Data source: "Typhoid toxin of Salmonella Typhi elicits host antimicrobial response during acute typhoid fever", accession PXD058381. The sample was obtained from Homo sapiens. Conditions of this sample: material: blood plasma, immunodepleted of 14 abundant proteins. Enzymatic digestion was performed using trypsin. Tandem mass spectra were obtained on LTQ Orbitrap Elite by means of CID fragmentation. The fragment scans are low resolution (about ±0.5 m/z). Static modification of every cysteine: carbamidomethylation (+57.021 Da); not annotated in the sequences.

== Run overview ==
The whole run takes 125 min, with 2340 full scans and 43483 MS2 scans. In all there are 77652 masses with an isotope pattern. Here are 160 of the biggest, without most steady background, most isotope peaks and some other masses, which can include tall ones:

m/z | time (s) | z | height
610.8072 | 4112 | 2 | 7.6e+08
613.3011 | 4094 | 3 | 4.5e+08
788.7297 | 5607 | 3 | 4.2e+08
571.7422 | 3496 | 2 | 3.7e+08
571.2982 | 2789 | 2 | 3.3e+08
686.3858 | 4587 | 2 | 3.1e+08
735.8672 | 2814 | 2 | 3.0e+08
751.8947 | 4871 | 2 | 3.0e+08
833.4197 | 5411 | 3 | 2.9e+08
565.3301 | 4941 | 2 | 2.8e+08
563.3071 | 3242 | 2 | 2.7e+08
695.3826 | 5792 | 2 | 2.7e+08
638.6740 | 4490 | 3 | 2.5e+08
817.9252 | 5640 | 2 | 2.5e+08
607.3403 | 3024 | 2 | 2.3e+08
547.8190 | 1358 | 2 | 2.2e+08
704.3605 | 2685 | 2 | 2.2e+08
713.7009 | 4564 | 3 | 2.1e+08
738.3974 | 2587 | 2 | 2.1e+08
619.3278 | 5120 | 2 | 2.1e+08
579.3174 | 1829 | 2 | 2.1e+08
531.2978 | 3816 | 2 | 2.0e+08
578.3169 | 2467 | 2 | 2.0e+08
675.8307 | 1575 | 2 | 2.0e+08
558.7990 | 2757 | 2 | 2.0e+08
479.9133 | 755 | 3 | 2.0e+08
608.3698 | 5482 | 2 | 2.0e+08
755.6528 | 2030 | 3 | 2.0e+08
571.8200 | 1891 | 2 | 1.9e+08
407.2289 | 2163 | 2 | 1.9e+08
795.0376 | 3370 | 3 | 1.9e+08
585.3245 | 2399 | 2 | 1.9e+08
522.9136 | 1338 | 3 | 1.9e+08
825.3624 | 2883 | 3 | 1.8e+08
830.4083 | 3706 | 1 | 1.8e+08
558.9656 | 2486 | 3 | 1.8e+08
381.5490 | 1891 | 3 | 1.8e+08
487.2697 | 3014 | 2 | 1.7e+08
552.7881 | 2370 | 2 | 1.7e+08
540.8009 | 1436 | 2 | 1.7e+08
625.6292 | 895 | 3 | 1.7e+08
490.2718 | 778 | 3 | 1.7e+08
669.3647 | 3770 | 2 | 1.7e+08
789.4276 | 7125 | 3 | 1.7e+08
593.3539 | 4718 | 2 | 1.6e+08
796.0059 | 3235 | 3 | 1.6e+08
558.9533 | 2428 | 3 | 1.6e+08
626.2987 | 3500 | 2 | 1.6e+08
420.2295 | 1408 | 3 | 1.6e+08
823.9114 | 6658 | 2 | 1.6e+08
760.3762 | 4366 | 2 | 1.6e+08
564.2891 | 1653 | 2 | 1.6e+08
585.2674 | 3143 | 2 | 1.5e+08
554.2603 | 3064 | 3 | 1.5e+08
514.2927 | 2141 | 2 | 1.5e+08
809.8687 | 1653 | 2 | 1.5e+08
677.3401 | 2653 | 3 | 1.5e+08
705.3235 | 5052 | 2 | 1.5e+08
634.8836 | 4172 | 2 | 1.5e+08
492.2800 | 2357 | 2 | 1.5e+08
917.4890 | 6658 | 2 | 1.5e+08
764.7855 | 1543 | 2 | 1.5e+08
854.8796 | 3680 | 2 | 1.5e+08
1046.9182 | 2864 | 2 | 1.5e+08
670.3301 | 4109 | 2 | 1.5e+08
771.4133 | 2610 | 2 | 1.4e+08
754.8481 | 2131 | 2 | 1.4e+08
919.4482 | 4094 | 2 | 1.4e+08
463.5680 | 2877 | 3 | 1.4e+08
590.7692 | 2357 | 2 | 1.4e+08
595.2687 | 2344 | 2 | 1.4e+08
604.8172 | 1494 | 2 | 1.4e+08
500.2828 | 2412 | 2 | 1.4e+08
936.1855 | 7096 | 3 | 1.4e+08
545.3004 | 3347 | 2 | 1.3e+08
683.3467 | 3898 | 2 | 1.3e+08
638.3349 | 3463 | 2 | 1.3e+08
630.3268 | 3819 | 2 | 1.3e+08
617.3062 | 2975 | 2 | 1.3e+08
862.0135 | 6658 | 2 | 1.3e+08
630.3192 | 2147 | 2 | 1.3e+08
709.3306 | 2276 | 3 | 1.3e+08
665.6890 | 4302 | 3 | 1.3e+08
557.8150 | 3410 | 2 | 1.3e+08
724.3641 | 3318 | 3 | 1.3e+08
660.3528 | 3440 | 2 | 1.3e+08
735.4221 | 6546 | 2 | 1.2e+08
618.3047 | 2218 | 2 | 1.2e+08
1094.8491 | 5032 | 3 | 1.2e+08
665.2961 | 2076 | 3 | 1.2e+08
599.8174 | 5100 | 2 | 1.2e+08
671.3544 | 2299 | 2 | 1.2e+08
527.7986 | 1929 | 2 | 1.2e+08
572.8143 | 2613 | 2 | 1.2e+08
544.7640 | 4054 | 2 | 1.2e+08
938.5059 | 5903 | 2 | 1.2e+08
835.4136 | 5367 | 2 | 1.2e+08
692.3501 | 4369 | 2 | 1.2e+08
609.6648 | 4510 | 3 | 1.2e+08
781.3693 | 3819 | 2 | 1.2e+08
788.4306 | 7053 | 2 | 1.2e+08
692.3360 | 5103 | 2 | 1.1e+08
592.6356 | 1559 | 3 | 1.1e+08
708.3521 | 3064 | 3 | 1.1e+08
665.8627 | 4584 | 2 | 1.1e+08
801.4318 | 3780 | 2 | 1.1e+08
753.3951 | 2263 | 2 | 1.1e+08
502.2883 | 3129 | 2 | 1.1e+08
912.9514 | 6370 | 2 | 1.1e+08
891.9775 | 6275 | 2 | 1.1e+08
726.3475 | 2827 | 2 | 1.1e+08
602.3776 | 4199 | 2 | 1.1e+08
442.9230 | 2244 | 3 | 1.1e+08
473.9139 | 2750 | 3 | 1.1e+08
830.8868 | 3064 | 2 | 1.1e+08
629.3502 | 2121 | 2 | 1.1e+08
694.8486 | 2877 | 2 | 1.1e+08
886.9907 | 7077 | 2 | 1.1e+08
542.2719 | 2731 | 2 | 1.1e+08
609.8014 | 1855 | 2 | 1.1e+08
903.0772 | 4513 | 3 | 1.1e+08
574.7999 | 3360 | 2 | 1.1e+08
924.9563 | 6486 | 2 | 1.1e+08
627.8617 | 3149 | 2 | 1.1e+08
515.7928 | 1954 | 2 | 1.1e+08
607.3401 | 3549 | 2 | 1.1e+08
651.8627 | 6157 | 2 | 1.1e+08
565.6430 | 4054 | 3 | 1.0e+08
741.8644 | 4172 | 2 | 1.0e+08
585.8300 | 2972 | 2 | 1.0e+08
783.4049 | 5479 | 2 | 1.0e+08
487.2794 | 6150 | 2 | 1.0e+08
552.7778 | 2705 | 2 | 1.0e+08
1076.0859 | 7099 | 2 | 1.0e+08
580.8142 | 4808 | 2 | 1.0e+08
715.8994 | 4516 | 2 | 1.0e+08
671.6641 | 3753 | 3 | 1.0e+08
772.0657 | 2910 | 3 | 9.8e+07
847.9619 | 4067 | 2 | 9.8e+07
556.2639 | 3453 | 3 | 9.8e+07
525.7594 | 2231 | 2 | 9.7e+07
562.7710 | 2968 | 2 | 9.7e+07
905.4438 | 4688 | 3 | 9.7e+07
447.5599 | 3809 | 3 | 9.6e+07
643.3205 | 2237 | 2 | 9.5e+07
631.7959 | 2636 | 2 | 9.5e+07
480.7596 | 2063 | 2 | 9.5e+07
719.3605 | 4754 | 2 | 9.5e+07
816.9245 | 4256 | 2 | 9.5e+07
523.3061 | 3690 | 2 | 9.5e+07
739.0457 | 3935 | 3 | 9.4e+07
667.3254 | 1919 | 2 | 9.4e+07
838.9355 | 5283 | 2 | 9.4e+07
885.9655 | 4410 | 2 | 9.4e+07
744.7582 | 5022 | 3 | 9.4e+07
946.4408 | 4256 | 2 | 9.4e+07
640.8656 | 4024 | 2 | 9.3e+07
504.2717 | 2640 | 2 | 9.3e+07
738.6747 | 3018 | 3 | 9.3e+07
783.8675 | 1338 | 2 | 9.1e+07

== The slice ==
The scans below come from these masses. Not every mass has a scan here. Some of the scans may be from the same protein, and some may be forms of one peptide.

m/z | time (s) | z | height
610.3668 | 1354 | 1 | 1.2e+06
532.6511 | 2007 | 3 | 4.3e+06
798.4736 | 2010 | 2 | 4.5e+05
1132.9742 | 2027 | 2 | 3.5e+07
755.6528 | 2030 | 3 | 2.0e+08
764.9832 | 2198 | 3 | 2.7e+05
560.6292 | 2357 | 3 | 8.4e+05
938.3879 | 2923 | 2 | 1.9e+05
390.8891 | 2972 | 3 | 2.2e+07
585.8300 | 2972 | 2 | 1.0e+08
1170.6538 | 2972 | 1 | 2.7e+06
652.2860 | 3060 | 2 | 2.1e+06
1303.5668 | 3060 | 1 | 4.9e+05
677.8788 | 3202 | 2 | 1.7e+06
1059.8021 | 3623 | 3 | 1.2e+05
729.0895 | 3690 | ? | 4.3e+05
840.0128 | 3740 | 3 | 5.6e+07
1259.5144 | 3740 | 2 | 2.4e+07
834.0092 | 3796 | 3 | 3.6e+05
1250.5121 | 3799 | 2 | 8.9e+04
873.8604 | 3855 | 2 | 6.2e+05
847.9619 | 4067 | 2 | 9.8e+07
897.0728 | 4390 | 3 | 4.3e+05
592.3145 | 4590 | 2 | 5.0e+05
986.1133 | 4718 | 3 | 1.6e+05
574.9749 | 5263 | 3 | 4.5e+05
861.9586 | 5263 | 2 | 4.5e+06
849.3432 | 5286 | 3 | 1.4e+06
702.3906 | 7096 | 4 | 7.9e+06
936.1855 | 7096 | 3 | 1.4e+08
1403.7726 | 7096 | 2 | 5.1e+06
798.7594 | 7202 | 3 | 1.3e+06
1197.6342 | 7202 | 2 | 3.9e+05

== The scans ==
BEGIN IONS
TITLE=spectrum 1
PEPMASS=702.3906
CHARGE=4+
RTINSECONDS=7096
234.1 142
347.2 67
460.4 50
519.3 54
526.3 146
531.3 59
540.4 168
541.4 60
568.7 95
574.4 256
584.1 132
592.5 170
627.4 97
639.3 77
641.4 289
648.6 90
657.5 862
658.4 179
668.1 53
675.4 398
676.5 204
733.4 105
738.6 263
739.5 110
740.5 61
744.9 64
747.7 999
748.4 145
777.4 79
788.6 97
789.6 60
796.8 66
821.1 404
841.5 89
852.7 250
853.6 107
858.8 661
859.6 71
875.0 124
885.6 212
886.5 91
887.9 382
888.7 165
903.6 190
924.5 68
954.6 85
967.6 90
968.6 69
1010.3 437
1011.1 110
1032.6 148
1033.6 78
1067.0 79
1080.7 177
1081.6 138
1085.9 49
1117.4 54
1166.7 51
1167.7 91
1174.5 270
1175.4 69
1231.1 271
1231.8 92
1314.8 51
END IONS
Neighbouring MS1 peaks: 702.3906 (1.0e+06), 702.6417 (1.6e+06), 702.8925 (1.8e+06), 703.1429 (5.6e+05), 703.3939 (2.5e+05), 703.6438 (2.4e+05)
Fragment matches: 234.1 is y2 +SK | 347.2 is y3 +L | 460.4 is y4 +I | 574.4 is y5 +N | 675.4 is y6 +T | 788.6 is y7 +I | 903.6 is y8 +D | 1032.6 is y9 +E | 657.5 is y12++ +PLA | 821.1 is y15++ +DVL | 885.6 is y16++ +E | 1085.9 is y20++ | 875.0 is y24+++ | 540.4 is b5 | 924.5 is b9 | 519.3 is b10++ +L | 1166.7 is b11 +E | 584.1 is b11++ | 641.4 is b12++ +D | 747.7 is b14++ +VL | 852.7 is b16++ +PL | 887.9 is b17++ +A | 1010.3 is b19++ +ED | 1117.4 is b21++ +IT | 1231.1 is b23++ +NI | 738.6 is b14-H2O++ or b7 | 541.4 is b5 isotope | 676.5 is y6 isotope | 789.6 is y7 isotope | 1033.6 is y9 isotope
Assignment: LAQKVPTADLEDVLPLAEDITNILSK (very high, 99%)

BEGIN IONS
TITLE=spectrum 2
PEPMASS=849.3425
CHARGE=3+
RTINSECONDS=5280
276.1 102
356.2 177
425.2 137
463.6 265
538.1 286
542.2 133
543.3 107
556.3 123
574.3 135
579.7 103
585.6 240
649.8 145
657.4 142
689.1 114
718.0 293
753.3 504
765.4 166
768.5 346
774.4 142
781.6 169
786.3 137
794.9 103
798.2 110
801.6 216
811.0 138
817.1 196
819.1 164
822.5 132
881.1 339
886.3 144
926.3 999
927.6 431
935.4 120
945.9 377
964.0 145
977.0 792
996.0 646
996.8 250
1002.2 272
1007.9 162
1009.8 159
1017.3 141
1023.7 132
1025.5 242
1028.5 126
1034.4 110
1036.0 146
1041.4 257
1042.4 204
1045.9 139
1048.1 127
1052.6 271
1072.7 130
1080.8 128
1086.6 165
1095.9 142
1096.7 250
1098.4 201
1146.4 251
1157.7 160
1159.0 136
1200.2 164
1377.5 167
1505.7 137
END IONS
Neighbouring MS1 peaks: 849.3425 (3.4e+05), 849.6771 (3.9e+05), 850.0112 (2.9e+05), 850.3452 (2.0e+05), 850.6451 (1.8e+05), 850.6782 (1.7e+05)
Fragment matches: no assignments
Assignment: none found

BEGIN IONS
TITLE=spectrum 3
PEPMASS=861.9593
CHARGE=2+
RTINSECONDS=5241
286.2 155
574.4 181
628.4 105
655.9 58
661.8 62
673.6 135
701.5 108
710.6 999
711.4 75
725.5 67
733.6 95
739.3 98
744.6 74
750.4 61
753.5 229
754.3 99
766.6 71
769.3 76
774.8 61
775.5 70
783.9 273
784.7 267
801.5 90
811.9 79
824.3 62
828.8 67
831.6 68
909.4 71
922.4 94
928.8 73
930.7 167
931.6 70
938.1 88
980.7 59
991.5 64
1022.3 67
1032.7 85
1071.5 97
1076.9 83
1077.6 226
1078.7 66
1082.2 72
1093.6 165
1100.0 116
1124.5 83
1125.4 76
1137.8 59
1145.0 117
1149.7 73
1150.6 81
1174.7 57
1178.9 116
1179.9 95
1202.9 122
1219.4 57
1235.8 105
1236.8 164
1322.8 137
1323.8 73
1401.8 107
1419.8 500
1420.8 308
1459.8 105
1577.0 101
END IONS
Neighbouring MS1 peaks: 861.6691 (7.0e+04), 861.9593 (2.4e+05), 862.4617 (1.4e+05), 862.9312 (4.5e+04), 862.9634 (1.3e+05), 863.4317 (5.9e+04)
Fragment matches: 574.4 is y5 | 673.6 is y6 +V | 801.5 is y7 +Q | 930.7 is y8 +E | 1077.6 is y9 +F | 1178.9 is y10 +T | 1235.8 is y11 +G | 1322.8 is y12 +S | 1419.8 is y13 +P | 710.6 is y13++ | 783.9 is y14++ +F | 922.4 is b8 | 1149.7 is b10 +QV | 1236.8 is b11 +S | 1577.0 is b14 +QLV | 1401.8 is y13-H2O | 701.5 is y13-H2O++ | 286.2 is b2-H2O | 628.4 is b6-H2O | 775.5 is b7-H2O | 1032.7 is b9-H2O | 1459.8 is b13-H2O | 931.6 is y8 isotope | 1078.7 is y9 isotope | 1179.9 is y10 isotope | 1323.8 is y12 isotope | 1420.8 is y13 isotope
Assignment: [+27.9949]-KFPSGTFEQVSQLVK (high, 90%)

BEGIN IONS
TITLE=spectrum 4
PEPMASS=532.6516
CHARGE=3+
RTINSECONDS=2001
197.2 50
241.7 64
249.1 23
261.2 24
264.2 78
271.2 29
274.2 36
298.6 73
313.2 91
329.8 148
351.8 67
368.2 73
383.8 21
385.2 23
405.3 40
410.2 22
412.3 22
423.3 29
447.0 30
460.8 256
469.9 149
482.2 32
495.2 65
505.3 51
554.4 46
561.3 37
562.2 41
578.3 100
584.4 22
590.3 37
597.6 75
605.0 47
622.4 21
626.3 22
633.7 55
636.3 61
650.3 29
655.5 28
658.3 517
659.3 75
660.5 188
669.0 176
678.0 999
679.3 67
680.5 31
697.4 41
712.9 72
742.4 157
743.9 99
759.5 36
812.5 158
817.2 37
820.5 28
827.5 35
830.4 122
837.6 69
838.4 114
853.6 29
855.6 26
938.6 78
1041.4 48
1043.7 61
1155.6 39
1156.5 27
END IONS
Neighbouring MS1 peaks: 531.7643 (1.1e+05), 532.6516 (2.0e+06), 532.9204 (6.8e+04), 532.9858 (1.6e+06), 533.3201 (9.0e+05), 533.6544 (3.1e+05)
Fragment matches: 561.3 is y5 | 658.3 is y6 +P | 329.8 is y6++ | 759.5 is y7 +T | 830.4 is y8 +A | 1155.6 is y11 +LPD | 578.3 is y11++ | 678.0 is y13++ +AK | 313.2 is b3 +LKA | 554.4 is b5 +KL | 383.8 is b7++ +PD | 837.6 is b8 +A | 938.6 is b9 +T | 469.9 is b9++ | 812.5 is y8-H2O | 669.0 is y13-H2O++ | 659.3 is y6 isotope | 1156.5 is y11 isotope
Assignment: LKAKLPDATPTELAK (very high, 99%)

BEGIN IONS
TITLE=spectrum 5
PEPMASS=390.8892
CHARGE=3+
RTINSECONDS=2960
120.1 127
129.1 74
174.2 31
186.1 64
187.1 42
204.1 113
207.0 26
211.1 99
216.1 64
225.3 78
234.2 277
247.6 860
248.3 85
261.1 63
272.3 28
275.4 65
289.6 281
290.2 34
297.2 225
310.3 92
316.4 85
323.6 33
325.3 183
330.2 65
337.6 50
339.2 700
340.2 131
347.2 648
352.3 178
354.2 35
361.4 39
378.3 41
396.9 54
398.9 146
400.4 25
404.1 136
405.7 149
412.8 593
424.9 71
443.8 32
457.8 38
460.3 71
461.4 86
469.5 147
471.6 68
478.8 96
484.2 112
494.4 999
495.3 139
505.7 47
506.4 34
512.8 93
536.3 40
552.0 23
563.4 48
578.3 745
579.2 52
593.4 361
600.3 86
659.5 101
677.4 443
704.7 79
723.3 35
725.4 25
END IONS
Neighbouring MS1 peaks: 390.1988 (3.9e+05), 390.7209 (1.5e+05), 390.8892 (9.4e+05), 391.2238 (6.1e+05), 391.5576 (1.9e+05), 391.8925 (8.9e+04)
Fragment matches: 234.2 is y2 +SK | 347.2 is y3 +L | 494.4 is y4 +F | 593.4 is y5 +V | 297.2 is y5++ | 352.3 is b3 +THL | 578.3 is b5 +PE | 289.6 is b5++ | 677.4 is b6 +V | 339.2 is b6++ | 412.8 is b7++ +F | 469.5 is b8++ +L | 512.8 is b9++ +S | 129.1 is y1-H2O | 211.1 is a2 | 120.1 is F immonium | 495.3 is y4 isotope | 579.2 is b5 isotope
Assignment: THLPEVFLSK (very high, 99%)

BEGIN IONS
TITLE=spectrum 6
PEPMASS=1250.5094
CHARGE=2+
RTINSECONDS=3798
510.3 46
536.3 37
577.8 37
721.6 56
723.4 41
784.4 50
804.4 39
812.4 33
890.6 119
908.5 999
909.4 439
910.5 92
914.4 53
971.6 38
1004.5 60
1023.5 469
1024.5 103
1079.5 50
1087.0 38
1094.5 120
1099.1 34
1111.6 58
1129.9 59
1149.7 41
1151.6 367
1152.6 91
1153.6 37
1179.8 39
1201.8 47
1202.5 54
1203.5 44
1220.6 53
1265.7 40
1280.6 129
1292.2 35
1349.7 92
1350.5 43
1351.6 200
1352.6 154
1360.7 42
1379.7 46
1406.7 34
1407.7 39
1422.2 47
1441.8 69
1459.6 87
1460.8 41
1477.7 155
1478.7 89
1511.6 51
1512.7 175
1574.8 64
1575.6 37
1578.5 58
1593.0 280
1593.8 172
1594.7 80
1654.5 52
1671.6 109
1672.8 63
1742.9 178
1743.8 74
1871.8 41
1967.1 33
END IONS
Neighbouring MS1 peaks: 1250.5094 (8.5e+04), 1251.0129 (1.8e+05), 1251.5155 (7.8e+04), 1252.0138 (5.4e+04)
Fragment matches: 536.3 is y4 | 908.5 is y7 +PDC | 1023.5 is y8 +D | 1094.5 is y9 +A | 1151.6 is y10 +G | 1280.6 is y11 +E | 1351.6 is y12 +A | 1511.6 is y13 +C | 1671.6 is y14 +C | 1742.9 is y15 +A | 1871.8 is y16 +E | 1087.0 is y19++ +SLT | 1149.7 is b10 | 1220.6 is b11 +A | 1349.7 is b12 +E | 1406.7 is b13 +G | 1477.7 is b14 +A | 890.6 is y7-H2O | 510.3 is b5-H2O | 971.6 is b9-H2O | 1202.5 is b11-H2O | 1459.6 is b14-H2O | 1574.8 is b15-H2O | 909.4 is y7 isotope | 1024.5 is y8 isotope | 1152.6 is y10 isotope | 1203.5 is b11-H2O isotope | 1350.5 is b12 isotope | 1352.6 is y12 isotope | 1460.8 is b14-H2O isotope | 1478.7 is b14 isotope | 1743.8 is y15 isotope
Assignment: EVVSLTEACCAEGADPDCYD[-18.0106]TR (low, 45%); alternatively EVVSLTEACCAEGADPDCYDT[-18.0106]R (very low, 25%); alternatively EVVSLTEACCAEGADPD[-18.0106]CYDTR (very low, 15%); alternatively something unlisted (very low, 15%)
Localization is not certain.

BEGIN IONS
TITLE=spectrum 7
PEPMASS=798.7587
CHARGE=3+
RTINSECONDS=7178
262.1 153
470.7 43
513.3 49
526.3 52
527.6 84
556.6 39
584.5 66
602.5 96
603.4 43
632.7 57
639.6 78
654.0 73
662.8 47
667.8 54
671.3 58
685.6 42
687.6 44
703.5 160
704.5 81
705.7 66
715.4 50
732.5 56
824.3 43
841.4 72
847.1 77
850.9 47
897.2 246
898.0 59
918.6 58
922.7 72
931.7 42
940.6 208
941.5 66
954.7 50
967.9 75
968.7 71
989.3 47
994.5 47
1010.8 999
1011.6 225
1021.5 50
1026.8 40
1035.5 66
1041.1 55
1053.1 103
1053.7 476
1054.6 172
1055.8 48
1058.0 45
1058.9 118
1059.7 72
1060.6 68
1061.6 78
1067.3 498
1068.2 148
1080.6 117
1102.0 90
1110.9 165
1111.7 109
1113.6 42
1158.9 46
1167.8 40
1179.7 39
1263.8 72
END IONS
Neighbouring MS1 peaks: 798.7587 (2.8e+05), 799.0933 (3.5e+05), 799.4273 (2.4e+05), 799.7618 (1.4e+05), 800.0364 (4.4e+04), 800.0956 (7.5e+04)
Fragment matches: 262.1 is y2 +S[+27.9949]K | 602.5 is y5 +NIL | 703.5 is y6 +T | 931.7 is y8 +DI | 841.4 is b8 | 940.6 is b9 +V | 1053.7 is b10 +L | 527.6 is b10++ | 1263.8 is b12 +PL | 732.5 is b14++ +AE | 897.2 is b17++ +DIT | 1010.8 is b19++ +NI | 1067.3 is b20++ +L | 584.5 is y5-H2O | 603.4 is y5 isotope | 704.5 is y6 isotope | 941.5 is b9 isotope | 1054.6 is b10 isotope
Assignment: VPTADLEDVLPLAEDITNILS[+27.9949]K (very low, 20%); alternatively VPTADLEDVLPLAEDITNILSK[+27.9949] (very low, 20%); alternatively something unlisted (low, 60%)
Localization is not certain.

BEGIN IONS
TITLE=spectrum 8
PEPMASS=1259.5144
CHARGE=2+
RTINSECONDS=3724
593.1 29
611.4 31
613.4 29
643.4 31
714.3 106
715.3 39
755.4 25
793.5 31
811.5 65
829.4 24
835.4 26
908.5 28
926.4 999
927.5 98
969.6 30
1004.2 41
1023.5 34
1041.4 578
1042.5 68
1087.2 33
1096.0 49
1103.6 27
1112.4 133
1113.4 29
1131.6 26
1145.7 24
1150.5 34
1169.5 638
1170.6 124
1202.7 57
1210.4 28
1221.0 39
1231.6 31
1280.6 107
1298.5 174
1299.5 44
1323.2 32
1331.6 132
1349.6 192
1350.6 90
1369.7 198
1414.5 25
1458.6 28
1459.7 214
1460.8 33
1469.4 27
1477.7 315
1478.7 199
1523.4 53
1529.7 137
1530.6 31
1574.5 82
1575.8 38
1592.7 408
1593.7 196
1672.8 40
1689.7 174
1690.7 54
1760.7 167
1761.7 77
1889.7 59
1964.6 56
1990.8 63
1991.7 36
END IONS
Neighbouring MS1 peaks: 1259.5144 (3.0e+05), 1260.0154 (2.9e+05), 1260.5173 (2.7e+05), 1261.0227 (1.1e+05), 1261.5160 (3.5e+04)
Fragment matches: 714.3 is y5 | 829.4 is y6 +D | 926.4 is y7 +P | 1041.4 is y8 +D | 1112.4 is y9 +A | 1169.5 is y10 +G | 1298.5 is y11 +E | 1369.7 is y12 +A | 1529.7 is y13 +C | 1689.7 is y14 +C | 1760.7 is y15 +A | 1889.7 is y16 +E | 1990.8 is y17 +T | 1096.0 is y19++ +SL | 1145.7 is y20++ +V | 1349.6 is b12 | 1477.7 is b14 +GA | 1592.7 is b15 +D | 908.5 is y7-H2O | 1023.5 is y8-H2O | 1280.6 is y11-H2O | 611.4 is b6-H2O | 811.5 is b8-H2O | 1131.6 is b10-H2O | 1202.7 is b11-H2O | 1331.6 is b12-H2O | 1459.7 is b14-H2O | 715.3 is y5 isotope | 927.5 is y7 isotope | 1042.5 is y8 isotope | 1113.4 is y9 isotope | 1170.6 is y10 isotope | 1299.5 is y11 isotope | 1350.6 is b12 isotope | 1460.8 is b14-H2O isotope | 1478.7 is b14 isotope | 1530.6 is y13 isotope | 1593.7 is b15 isotope | 1690.7 is y14 isotope | 1761.7 is y15 isotope | 1991.7 is y17 isotope
Assignment: EVVSLTEACCAEGADPDCYDTR (very high, 99%)

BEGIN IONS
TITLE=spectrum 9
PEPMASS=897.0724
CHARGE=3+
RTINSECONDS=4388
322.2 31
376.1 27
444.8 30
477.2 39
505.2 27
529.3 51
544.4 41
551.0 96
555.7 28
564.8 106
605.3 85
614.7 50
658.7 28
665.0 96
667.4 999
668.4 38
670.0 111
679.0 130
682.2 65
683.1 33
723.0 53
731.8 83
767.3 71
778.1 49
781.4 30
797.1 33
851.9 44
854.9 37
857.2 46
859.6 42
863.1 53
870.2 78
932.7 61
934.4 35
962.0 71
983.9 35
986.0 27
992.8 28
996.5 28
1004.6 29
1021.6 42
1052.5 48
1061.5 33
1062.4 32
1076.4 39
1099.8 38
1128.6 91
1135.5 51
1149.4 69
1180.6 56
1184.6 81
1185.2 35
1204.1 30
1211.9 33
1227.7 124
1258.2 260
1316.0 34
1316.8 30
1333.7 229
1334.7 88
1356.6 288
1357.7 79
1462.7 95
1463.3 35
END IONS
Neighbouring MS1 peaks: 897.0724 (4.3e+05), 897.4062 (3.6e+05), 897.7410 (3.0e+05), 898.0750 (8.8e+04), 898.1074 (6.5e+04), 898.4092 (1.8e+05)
Fragment matches: 322.2 is y2 +FR | 1021.6 is y8 | 1135.5 is y9 +N | 1333.7 is y11 +PT | 667.4 is y11++ | 1462.7 is y12 +E | 731.8 is y12++ | 781.4 is y13++ +V | 863.1 is y14++ +Y | 962.0 is y16++ +PT | 767.3 is b6 | 1128.6 is b9 +PTY | 564.8 is b9++ | 1227.7 is b10 +V | 1356.6 is b11 +E | 679.0 is b11++ | 778.1 is b13++ +PT | 1184.6 is b20++ | 1258.2 is b21++ +F | 605.3 is b10-H2O++ | 670.0 is b11-H2O++ | 1334.7 is y11 isotope | 1357.7 is b11 isotope
Assignment: HQPQEFPTYVEPTND[-18.0106]EICEAFR (moderate, 70%); alternatively HQPQEFPTYVEPTNDE[-18.0106]ICEAFR (very low, 15%); alternatively something unlisted (very low, 15%)
Localization is not certain.

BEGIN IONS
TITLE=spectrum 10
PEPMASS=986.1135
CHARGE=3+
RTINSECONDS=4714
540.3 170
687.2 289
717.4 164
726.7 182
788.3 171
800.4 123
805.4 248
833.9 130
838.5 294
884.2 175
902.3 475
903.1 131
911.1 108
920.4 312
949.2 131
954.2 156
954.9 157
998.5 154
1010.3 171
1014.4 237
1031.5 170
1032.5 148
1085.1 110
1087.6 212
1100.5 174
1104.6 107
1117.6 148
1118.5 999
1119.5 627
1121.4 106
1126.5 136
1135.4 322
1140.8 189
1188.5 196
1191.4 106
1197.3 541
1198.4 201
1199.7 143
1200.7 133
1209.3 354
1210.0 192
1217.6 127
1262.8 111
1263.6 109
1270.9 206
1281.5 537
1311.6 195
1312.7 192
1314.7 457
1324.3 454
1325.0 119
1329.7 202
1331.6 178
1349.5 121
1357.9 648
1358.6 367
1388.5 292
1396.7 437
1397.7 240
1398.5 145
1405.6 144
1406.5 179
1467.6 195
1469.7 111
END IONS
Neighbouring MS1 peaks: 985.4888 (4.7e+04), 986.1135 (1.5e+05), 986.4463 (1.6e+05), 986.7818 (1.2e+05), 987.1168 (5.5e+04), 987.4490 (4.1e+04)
Fragment matches: 540.3 is y4 | 687.2 is y5 +F | 788.3 is y6 +T | 902.3 is y7 +N | 1031.5 is y8 +E | 1118.5 is y9 +S | 1281.5 is y10 +Y | 1396.7 is y11 +D | 1467.6 is y12 +A | 1140.8 is y19++ | 1197.3 is y20++ +I | 1270.9 is y21++ +F | 1357.9 is y23++ +SS | 1087.6 is b10 | 1329.7 is b12 +EL | 838.5 is b15++ +CAD | 920.4 is b16++ +Y | 1085.1 is b19++ +SEN | 1135.4 is b20++ +T | 1209.3 is b21++ +F | 1324.3 is b23++ +TE | 1014.4 is y8-NH3 | 1100.5 is y9-H2O | 911.1 is b16-H2O++ | 903.1 is y7 isotope | 1119.5 is y9 isotope | 1397.7 is y11 isotope
Assignment: ELSSFID[-18.0106]KGQELCADYSENTFTEYK (moderate, 65%); alternatively ELSSFIDKGQE[-18.0106]LCADYSENTFTEYK (very low, 15%); alternatively something unlisted (very low, 20%)
Localization is not certain.

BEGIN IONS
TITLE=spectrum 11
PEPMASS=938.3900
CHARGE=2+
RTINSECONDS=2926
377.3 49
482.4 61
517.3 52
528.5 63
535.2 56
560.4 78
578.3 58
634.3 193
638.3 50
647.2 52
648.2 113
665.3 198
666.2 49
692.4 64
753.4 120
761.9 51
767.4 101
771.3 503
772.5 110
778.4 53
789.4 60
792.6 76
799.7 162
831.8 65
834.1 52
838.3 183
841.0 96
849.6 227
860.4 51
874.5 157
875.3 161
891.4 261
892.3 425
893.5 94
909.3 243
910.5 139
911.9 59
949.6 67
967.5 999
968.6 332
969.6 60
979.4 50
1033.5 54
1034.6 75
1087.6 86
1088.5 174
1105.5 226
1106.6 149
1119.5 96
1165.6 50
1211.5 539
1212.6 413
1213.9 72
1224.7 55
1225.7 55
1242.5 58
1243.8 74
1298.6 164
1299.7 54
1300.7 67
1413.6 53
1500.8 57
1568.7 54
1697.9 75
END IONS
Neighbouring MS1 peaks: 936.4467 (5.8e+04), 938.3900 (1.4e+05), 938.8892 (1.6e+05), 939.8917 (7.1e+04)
Fragment matches: 634.3 is y6 | 771.3 is y7 +H | 967.5 is y9 +PV | 1211.5 is y11 +PF | 1298.6 is y12 +S | 377.3 is b3 +SCE | 578.3 is b5 +SN | 665.3 is b6 +S | 909.3 is b8 +PF | 1105.5 is b10 +PV | 1242.5 is b11 +H | 1568.7 is b15 | 849.6 is b16++ +E | 949.6 is y9-H2O | 647.2 is b6-H2O | 648.2 is b6-NH3 | 891.4 is b8-H2O | 892.3 is b8-NH3 | 1087.6 is b10-H2O | 1088.5 is b10-NH3 | 1224.7 is b11-H2O | 666.2 is b6 isotope | 772.5 is y7 isotope | 893.5 is b8-NH3 isotope | 910.5 is b8 isotope | 968.6 is y9 isotope | 1106.6 is b10 isotope | 1212.6 is y11 isotope | 1299.7 is y12 isotope
Assignment: SCESNSPFPVHPGTAEC (very high, 99%)

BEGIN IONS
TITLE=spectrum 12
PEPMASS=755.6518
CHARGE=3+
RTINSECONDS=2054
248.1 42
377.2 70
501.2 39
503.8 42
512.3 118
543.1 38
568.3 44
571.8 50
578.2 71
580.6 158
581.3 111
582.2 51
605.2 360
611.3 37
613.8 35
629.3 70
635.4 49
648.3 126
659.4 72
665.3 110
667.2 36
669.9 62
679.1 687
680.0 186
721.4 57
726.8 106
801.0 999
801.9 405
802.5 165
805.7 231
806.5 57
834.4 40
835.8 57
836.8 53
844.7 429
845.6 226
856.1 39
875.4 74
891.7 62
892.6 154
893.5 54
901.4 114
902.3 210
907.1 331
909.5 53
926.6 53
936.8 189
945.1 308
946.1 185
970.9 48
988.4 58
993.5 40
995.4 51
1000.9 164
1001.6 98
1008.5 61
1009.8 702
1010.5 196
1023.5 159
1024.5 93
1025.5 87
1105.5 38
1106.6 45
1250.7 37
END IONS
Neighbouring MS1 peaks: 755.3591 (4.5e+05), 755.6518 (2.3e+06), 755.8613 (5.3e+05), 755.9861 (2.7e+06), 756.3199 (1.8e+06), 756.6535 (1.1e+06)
Compared with scan 11, the neutral mass is about 389.17 Da heavier. The peaks in common include scan 11's b3, b5, b6 and b10. Shifted by that mass: scan 11's y6 to 1023.5 (y9 here).
Fragment matches: 568.3 is y4 | 1023.5 is y9 | 512.3 is y9++ | 580.6 is y10++ +H | 679.1 is y12++ +PV | 801.0 is y14++ +PF | 844.7 is y15++ +S | 901.4 is y16++ +N | 945.1 is y17++ +S | 726.8 is y19+++ +CE | 377.2 is b3 +SCE | 578.2 is b5 +SN | 665.3 is b6 +S | 1105.5 is b10 | 892.6 is y16-H2O++ | 648.3 is b6-NH3 | 988.4 is b9-H2O | 1009.8 is y18++ or b18++ | 1024.5 is y9 isotope
Assignment: SCESNSPFPVHPGTAECCTK (very high, 99%)

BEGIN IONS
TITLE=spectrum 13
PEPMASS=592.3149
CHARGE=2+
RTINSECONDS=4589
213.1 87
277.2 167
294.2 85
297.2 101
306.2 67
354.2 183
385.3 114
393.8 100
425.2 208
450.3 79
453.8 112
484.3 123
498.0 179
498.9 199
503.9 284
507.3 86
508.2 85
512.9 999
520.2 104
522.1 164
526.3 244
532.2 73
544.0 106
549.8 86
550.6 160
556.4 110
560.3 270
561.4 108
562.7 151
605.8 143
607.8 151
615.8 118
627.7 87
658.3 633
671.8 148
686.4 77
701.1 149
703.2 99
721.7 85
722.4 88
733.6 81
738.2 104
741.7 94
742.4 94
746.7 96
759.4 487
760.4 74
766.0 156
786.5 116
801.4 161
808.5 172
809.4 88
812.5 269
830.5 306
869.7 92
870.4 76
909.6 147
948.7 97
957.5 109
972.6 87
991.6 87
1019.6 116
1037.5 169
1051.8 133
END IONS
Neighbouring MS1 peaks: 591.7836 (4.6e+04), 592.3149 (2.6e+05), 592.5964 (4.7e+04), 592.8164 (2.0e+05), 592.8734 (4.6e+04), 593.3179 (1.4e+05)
Relative to scan 4, this peptide measures about 412.32 Da lighter. Recurring here: that scan's y6, y7 and y8. Moved by the same mass: that scan's b8 to 425.2 (b4 here), b9 to 526.3 (b5 here).
Fragment matches: 658.3 is y6 | 759.4 is y7 +T | 830.5 is y8 +A | 354.2 is b3 +[+27.9949]-LPD | 425.2 is b4 +A | 526.3 is b5 +T | 1037.5 is b10 | 742.4 is y7-NH3 | 812.5 is y8-H2O | 512.9 is y10-H2O++ | 1019.6 is b10-H2O | 760.4 is y7 isotope
Assignment: [+27.9949]-LPDATPTELAK (high, 90%)

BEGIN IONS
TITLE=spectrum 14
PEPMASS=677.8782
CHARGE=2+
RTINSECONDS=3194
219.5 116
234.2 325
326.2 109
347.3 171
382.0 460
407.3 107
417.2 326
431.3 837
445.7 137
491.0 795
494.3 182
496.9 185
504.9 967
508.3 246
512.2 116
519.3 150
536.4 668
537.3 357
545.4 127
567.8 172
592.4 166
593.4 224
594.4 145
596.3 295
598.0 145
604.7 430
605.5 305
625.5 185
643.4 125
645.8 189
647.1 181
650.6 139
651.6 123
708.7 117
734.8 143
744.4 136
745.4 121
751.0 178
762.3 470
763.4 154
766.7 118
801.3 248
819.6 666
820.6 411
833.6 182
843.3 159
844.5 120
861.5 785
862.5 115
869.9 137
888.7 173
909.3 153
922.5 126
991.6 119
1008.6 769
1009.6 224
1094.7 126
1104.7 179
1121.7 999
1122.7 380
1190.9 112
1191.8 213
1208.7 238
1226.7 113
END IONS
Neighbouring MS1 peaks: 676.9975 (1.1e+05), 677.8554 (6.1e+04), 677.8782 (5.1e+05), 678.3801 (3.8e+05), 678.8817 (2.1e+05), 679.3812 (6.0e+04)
Compared with scan 5, the neutral mass is about 184.10 Da heavier. Recurring here: that scan's y2, y3, y4 and y5. Shifted by that mass, divided by the ion's charge: scan 5's b3 to 536.4 (b4 here), b5 to 762.3 (b6 here), b5++ to 382.0 (b6++ here), b6 to 861.5 (b7 here), b6++ to 431.3 (b7++ here).
Fragment matches: 234.2 is y2 +SK | 347.3 is y3 +L | 494.3 is y4 +F | 593.4 is y5 +V | 819.6 is y7 +PE | 536.4 is b4 | 762.3 is b6 +PE | 382.0 is b6++ | 861.5 is b7 +V | 431.3 is b7++ | 1008.6 is b8 +F | 504.9 is b8++ | 1121.7 is b9 +L | 1208.7 is b10 +S | 519.3 is b4-NH3 | 744.4 is b6-H2O | 991.6 is b8-NH3 | 1104.7 is b9-NH3 | 508.3 is a4 | 763.4 is b6 isotope | 820.6 is y7 isotope | 862.5 is b7 isotope | 1009.6 is b8 isotope | 1122.7 is b9 isotope
Assignment: [+27.9949]-RTHLPEVFLSK (moderate, 75%); alternatively RT[+27.9949]HLPEVFLSK (very low, 5%); alternatively something unlisted (very low, 20%)
Localization is not certain.

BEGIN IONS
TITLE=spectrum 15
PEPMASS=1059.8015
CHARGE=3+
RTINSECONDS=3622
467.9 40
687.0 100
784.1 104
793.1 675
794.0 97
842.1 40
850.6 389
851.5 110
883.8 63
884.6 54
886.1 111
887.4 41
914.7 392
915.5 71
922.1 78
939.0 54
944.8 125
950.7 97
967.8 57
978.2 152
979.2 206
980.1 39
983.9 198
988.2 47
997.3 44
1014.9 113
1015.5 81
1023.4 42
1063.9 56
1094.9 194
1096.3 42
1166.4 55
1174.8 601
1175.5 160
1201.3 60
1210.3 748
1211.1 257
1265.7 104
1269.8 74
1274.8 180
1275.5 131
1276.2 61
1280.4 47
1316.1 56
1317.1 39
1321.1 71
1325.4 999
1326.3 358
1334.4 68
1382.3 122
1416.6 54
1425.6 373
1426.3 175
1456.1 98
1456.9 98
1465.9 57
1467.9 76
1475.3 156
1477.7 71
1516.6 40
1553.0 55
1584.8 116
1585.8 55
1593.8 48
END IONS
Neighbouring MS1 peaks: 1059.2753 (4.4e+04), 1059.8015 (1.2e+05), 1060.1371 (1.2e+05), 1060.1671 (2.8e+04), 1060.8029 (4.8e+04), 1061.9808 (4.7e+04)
Fragment matches: 467.9 is y9++ | 687.0 is y12++ +CYD | 1584.8 is y14 +PD | 793.1 is y14++ | 850.6 is y15++ +D | 886.1 is y16++ +A | 914.7 is y17++ +G | 979.2 is y18++ +E | 1014.9 is y19++ +A | 1094.9 is y20++ +C | 1174.8 is y21++ +C | 1210.3 is y22++ +A | 1274.8 is y23++ +E | 1325.4 is y24++ +T | 883.8 is y24+++ | 1425.6 is y26++ +SL | 950.7 is y26+++ | 1477.7 is b14 | 784.1 is y14-H2O++ | 1265.7 is y23-H2O++ | 1316.1 is y24-H2O++ | 1585.8 is y14 isotope
Assignment: EVVSLTEACCAEGADPDCYDTRTSALSAK via the M+1 peak (very low, 30%); alternatively something unlisted (moderate, 70%)

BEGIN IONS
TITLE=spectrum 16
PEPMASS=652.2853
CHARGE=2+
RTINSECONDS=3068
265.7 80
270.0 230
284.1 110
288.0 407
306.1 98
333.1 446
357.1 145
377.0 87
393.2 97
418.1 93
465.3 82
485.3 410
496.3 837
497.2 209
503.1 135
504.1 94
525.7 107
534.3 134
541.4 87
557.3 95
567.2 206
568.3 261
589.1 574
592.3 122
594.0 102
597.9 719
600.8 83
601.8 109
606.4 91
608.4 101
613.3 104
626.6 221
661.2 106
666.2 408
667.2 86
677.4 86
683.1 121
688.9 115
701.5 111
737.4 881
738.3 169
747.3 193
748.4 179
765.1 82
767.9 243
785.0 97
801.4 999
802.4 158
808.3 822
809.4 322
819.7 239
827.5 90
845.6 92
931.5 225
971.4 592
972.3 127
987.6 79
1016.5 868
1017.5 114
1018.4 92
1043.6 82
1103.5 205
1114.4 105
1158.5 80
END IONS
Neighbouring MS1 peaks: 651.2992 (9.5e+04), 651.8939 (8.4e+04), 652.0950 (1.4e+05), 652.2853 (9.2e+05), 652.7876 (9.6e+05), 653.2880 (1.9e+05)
Fragment matches: 333.1 is y3 +GEK | 496.3 is y4 +Y | 567.2 is y5 +A | 284.1 is y5++ | 801.4 is y7 +YA | 465.3 is y8++ +Q | 1016.5 is y9 +S | 589.1 is y10++ +C | 288.0 is b2 +[+27.9949]-VC | 503.1 is b4 +SQ | 666.2 is b5 +Y | 737.4 is b6 +A | 808.3 is b7 +A | 971.4 is b8 +Y | 1158.5 is y10-H2O | 270.0 is b2-H2O | 357.1 is b3-H2O | 485.3 is b4-H2O | 497.2 is y4 isotope | 667.2 is b5 isotope | 738.3 is b6 isotope | 802.4 is y7 isotope | 809.4 is b7 isotope | 972.3 is b8 isotope | 1017.5 is y9 isotope
Assignment: [+27.9949]-VCSQYAAYGEK (high, 90%)

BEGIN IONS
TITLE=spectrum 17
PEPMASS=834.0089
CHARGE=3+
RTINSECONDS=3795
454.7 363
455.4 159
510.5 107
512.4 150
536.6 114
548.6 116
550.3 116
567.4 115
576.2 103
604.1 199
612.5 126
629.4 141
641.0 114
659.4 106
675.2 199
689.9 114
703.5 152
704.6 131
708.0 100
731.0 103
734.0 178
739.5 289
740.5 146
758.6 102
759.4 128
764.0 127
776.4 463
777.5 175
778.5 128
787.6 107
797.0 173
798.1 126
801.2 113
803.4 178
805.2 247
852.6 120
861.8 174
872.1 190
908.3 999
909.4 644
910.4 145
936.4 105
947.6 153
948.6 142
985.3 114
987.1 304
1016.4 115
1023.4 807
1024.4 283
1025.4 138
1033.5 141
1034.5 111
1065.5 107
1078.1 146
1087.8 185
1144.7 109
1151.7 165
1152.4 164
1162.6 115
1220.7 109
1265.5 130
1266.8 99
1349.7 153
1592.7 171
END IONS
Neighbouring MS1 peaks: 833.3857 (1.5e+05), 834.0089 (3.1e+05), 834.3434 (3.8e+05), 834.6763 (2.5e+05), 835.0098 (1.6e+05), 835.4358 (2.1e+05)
Fragment matches: 908.3 is y7 | 454.7 is y7++ | 1023.4 is y8 +D | 512.4 is y8++ | 576.2 is y10++ +GA | 641.0 is y11++ +E | 872.1 is y15++ | 936.4 is y16++ +E | 987.1 is y17++ +T | 629.4 is b6 | 1349.7 is b12 | 739.5 is b14++ +GA | 1592.7 is b15 +D | 797.0 is b15++ | 1078.1 is y19-H2O++ | 909.4 is y7 isotope | 1024.4 is y8 isotope
Assignment: EVVSLTEACCAEGADPDCYD[-18.0106]TR (very low, 20%); alternatively EVVSLTEACCAEGADPDCYDT[-18.0106]R (very low, 10%); alternatively EVVSLTEACCAEGADPD[-18.0106]CYDTR (very low, 10%); alternatively something unlisted (low, 60%)
Localization is not certain.

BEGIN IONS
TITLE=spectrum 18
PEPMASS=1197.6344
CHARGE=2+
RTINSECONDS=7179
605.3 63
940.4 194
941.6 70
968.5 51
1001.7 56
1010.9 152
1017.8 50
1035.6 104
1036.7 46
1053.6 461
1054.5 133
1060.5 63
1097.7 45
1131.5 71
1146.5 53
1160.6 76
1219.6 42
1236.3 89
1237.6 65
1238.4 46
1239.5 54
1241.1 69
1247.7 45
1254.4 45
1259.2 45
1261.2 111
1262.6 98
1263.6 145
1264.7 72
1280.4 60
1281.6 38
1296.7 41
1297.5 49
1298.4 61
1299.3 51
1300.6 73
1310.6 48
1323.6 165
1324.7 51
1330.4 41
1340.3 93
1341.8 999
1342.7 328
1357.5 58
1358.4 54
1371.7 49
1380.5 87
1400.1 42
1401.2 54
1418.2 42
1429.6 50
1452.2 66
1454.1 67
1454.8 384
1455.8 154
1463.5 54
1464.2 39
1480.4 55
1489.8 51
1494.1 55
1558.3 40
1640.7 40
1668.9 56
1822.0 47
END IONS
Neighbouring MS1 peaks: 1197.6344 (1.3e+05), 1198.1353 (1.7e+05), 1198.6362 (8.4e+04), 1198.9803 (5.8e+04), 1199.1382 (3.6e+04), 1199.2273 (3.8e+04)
Fragment matches: 1060.5 is y9 | 1131.5 is y10 +A | 1341.8 is y12 +PL | 1454.8 is y13 +L | 1668.9 is y15 +DV | 940.4 is b9 | 1053.6 is b10 +L | 1263.6 is b12 +PL | 1035.6 is b10-H2O | 941.6 is b9 isotope | 1036.7 is b10-H2O isotope | 1054.5 is b10 isotope | 1264.7 is b12 isotope | 1342.7 is y12 isotope | 1455.8 is y13 isotope
Assignment: VPTADLEDVLPLAEDITNILS[+27.9949]K (very low, 25%); alternatively VPTADLEDVLPLAEDIT[+27.9949]NILSK (very low, 10%); alternatively VPTADLEDVLPLAEDITNILSK[+27.9949] (very low, 5%); alternatively something unlisted (low, 60%)
Localization is not certain.

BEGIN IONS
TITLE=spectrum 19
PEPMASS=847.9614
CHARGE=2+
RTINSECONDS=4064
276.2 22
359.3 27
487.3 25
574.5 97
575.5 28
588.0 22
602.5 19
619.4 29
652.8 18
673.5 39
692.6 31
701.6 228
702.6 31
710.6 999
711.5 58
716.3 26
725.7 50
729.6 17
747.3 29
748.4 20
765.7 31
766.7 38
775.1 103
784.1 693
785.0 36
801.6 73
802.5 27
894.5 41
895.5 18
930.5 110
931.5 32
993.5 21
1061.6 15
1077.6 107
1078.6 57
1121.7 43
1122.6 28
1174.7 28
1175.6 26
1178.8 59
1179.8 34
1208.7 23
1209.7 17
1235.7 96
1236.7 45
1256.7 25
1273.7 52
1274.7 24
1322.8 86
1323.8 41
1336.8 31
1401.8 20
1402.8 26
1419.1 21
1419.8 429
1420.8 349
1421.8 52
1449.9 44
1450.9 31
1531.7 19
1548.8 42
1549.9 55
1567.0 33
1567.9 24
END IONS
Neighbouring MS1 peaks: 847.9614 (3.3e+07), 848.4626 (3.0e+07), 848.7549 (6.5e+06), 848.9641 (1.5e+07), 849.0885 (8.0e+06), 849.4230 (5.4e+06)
Relative to scan 3, the neutral mass is about 28.00 Da lighter. Recurring here: scan 3's y8, y9, y10, y11, y12, y13, y13++ and y14++. Shifted by that mass: that scan's b8 to 894.5, b10 to 1121.7, b11 to 1208.7.
Fragment matches: 359.3 is y3 +LVK | 487.3 is y4 +Q | 574.5 is y5 +S | 673.5 is y6 +V | 801.6 is y7 +Q | 930.5 is y8 +E | 1077.6 is y9 +F | 1178.8 is y10 +T | 1235.7 is y11 +G | 1322.8 is y12 +S | 1419.8 is y13 +P | 710.6 is y13++ | 1567.0 is y14 +F | 784.1 is y14++ | 276.2 is b2 +KF | 894.5 is b8 | 1121.7 is b10 +QV | 1208.7 is b11 +S | 1336.8 is b12 +Q | 1449.9 is b13 +L | 1401.8 is y13-H2O | 1402.8 is y13-NH3 | 701.6 is y13-H2O++ | 1549.9 is y14-NH3 | 775.1 is b14++ or y14-H2O++ | 575.5 is y5 isotope | 802.5 is y7 isotope | 895.5 is b8 isotope | 931.5 is y8 isotope | 1078.6 is y9 isotope | 1122.6 is b10 isotope | 1179.8 is y10 isotope | 1209.7 is b11 isotope | 1236.7 is y11 isotope | 1323.8 is y12 isotope | 1420.8 is y13 isotope | 1450.9 is b13 isotope | 1567.9 is y14 isotope
Assignment: KFPSGTFEQVSQLVK (very high, 99%)

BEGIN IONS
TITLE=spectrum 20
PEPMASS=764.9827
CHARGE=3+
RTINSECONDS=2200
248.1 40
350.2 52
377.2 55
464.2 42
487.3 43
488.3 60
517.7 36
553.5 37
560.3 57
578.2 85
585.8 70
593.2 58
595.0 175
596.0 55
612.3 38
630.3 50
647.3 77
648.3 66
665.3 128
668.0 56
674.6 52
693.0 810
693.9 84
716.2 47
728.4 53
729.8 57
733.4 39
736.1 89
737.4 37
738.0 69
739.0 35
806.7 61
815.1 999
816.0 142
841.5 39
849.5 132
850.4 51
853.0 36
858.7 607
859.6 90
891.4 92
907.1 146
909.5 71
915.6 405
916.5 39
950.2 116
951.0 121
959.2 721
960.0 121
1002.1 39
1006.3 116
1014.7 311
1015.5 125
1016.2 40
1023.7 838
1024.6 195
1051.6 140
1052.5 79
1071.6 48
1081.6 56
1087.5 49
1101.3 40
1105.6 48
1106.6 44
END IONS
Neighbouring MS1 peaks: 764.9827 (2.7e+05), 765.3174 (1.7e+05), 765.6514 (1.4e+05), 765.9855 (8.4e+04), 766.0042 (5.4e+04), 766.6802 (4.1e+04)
Compared with scan 12, the neutral mass is about 27.99 Da heavier. Recurring here: that scan's b3, b5, b6 and b10. Moved by the same mass, divided by the ion's charge: scan 12's y9 to 1051.6, y10++ to 595.0, y12++ to 693.0, y14++ to 815.1, y15++ to 858.7.
Fragment matches: 1051.6 is y9 | 595.0 is y10++ +H | 693.0 is y12++ +PV | 815.1 is y14++ +PF | 858.7 is y15++ +S | 915.6 is y16++ +N | 959.2 is y17++ +S | 1023.7 is y18++ +E | 736.1 is y19+++ +C | 248.1 is b2 +SC | 377.2 is b3 +E | 464.2 is b4 +S | 578.2 is b5 +N | 665.3 is b6 +S | 909.5 is b8 +PF | 1006.3 is b9 +P | 1105.6 is b10 +V | 553.5 is b10++ | 950.2 is y17-H2O++ | 1014.7 is y18-H2O++ | 560.3 is b5-H2O | 647.3 is b6-H2O | 891.4 is b8-H2O | 849.5 is b16++ or y15-H2O++ | 1052.5 is y9 isotope
Assignment: SCESNSPFPVHPGTAECCT[+27.9949]K (high, 85%); alternatively something unlisted (very low, 15%)

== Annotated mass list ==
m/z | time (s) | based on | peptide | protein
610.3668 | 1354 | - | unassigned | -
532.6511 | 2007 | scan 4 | LKAKLPDATPTELAK | GC
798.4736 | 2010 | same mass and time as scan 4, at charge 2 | LKAKLPDATPTELAK | GC
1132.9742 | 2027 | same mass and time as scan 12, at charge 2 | SCESNSPFPVHPGTAECCTK | GC
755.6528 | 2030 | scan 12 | SCESNSPFPVHPGTAECCTK | GC
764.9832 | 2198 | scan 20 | SCESNSPFPVHPGTAECCT[+27.9949]K | GC
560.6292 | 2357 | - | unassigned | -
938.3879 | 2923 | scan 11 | SCESNSPFPVHPGTAEC | GC
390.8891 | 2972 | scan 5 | THLPEVFLSK | GC
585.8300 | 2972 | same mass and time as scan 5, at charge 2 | THLPEVFLSK | GC
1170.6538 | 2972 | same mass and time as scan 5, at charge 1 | THLPEVFLSK | GC
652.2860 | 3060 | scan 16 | [+27.9949]-VCSQYAAYGEK | GC
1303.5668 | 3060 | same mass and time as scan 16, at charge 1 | [+27.9949]-VCSQYAAYGEK | GC
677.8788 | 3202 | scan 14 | [+27.9949]-RTHLPEVFLSK (uncertain) | GC, if the peptide is right
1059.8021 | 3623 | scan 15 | EVVSLTEACCAEGADPDCYDTRTSALSAK via the M+1 peak (only a guess) | GC, if the peptide is right
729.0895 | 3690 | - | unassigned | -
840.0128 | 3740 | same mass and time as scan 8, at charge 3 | EVVSLTEACCAEGADPDCYDTR | GC
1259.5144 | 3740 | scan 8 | EVVSLTEACCAEGADPDCYDTR | GC
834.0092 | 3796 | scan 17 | EVVSLTEACCAEGADPDCYD[-18.0106]TR (only a guess) | GC, if the peptide is right
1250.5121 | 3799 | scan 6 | EVVSLTEACCAEGADPDCYD[-18.0106]TR (site uncertain) | GC
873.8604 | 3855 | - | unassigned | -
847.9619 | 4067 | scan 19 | KFPSGTFEQVSQLVK | GC
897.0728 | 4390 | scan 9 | HQPQEFPTYVEPTND[-18.0106]EICEAFR (site uncertain) | GC
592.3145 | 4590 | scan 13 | [+27.9949]-LPDATPTELAK | GC
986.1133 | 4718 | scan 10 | ELSSFID[-18.0106]KGQELCADYSENTFTEYK (site uncertain) | GC
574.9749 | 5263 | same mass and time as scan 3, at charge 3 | [+27.9949]-KFPSGTFEQVSQLVK | GC
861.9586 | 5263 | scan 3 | [+27.9949]-KFPSGTFEQVSQLVK | GC
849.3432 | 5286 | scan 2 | unassigned | -
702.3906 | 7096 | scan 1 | LAQKVPTADLEDVLPLAEDITNILSK | GC
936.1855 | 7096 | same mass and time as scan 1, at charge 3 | LAQKVPTADLEDVLPLAEDITNILSK | GC
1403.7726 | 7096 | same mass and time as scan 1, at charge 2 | LAQKVPTADLEDVLPLAEDITNILSK | GC
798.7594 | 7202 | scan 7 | VPTADLEDVLPLAEDITNILS[+27.9949]K (only a guess) | GC, if the peptide is right
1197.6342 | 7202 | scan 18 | VPTADLEDVLPLAEDITNILS[+27.9949]K (only a guess) | GC, if the peptide is right

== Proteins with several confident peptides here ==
- Scans 1, 3, 4, 5, 6, 8, 9, 10, 11, 12, 13, 16, 19 and 20: 11 peptides of Vitamin D-binding protein (GC, P02774). These scans cover residues 51-87, 95-114, 128-149, 219-229, 239-264, 354-363, 395-419 and 426-440 of its 474 residues. Scans 7, 14, 15, 17 and 18 may belong here too.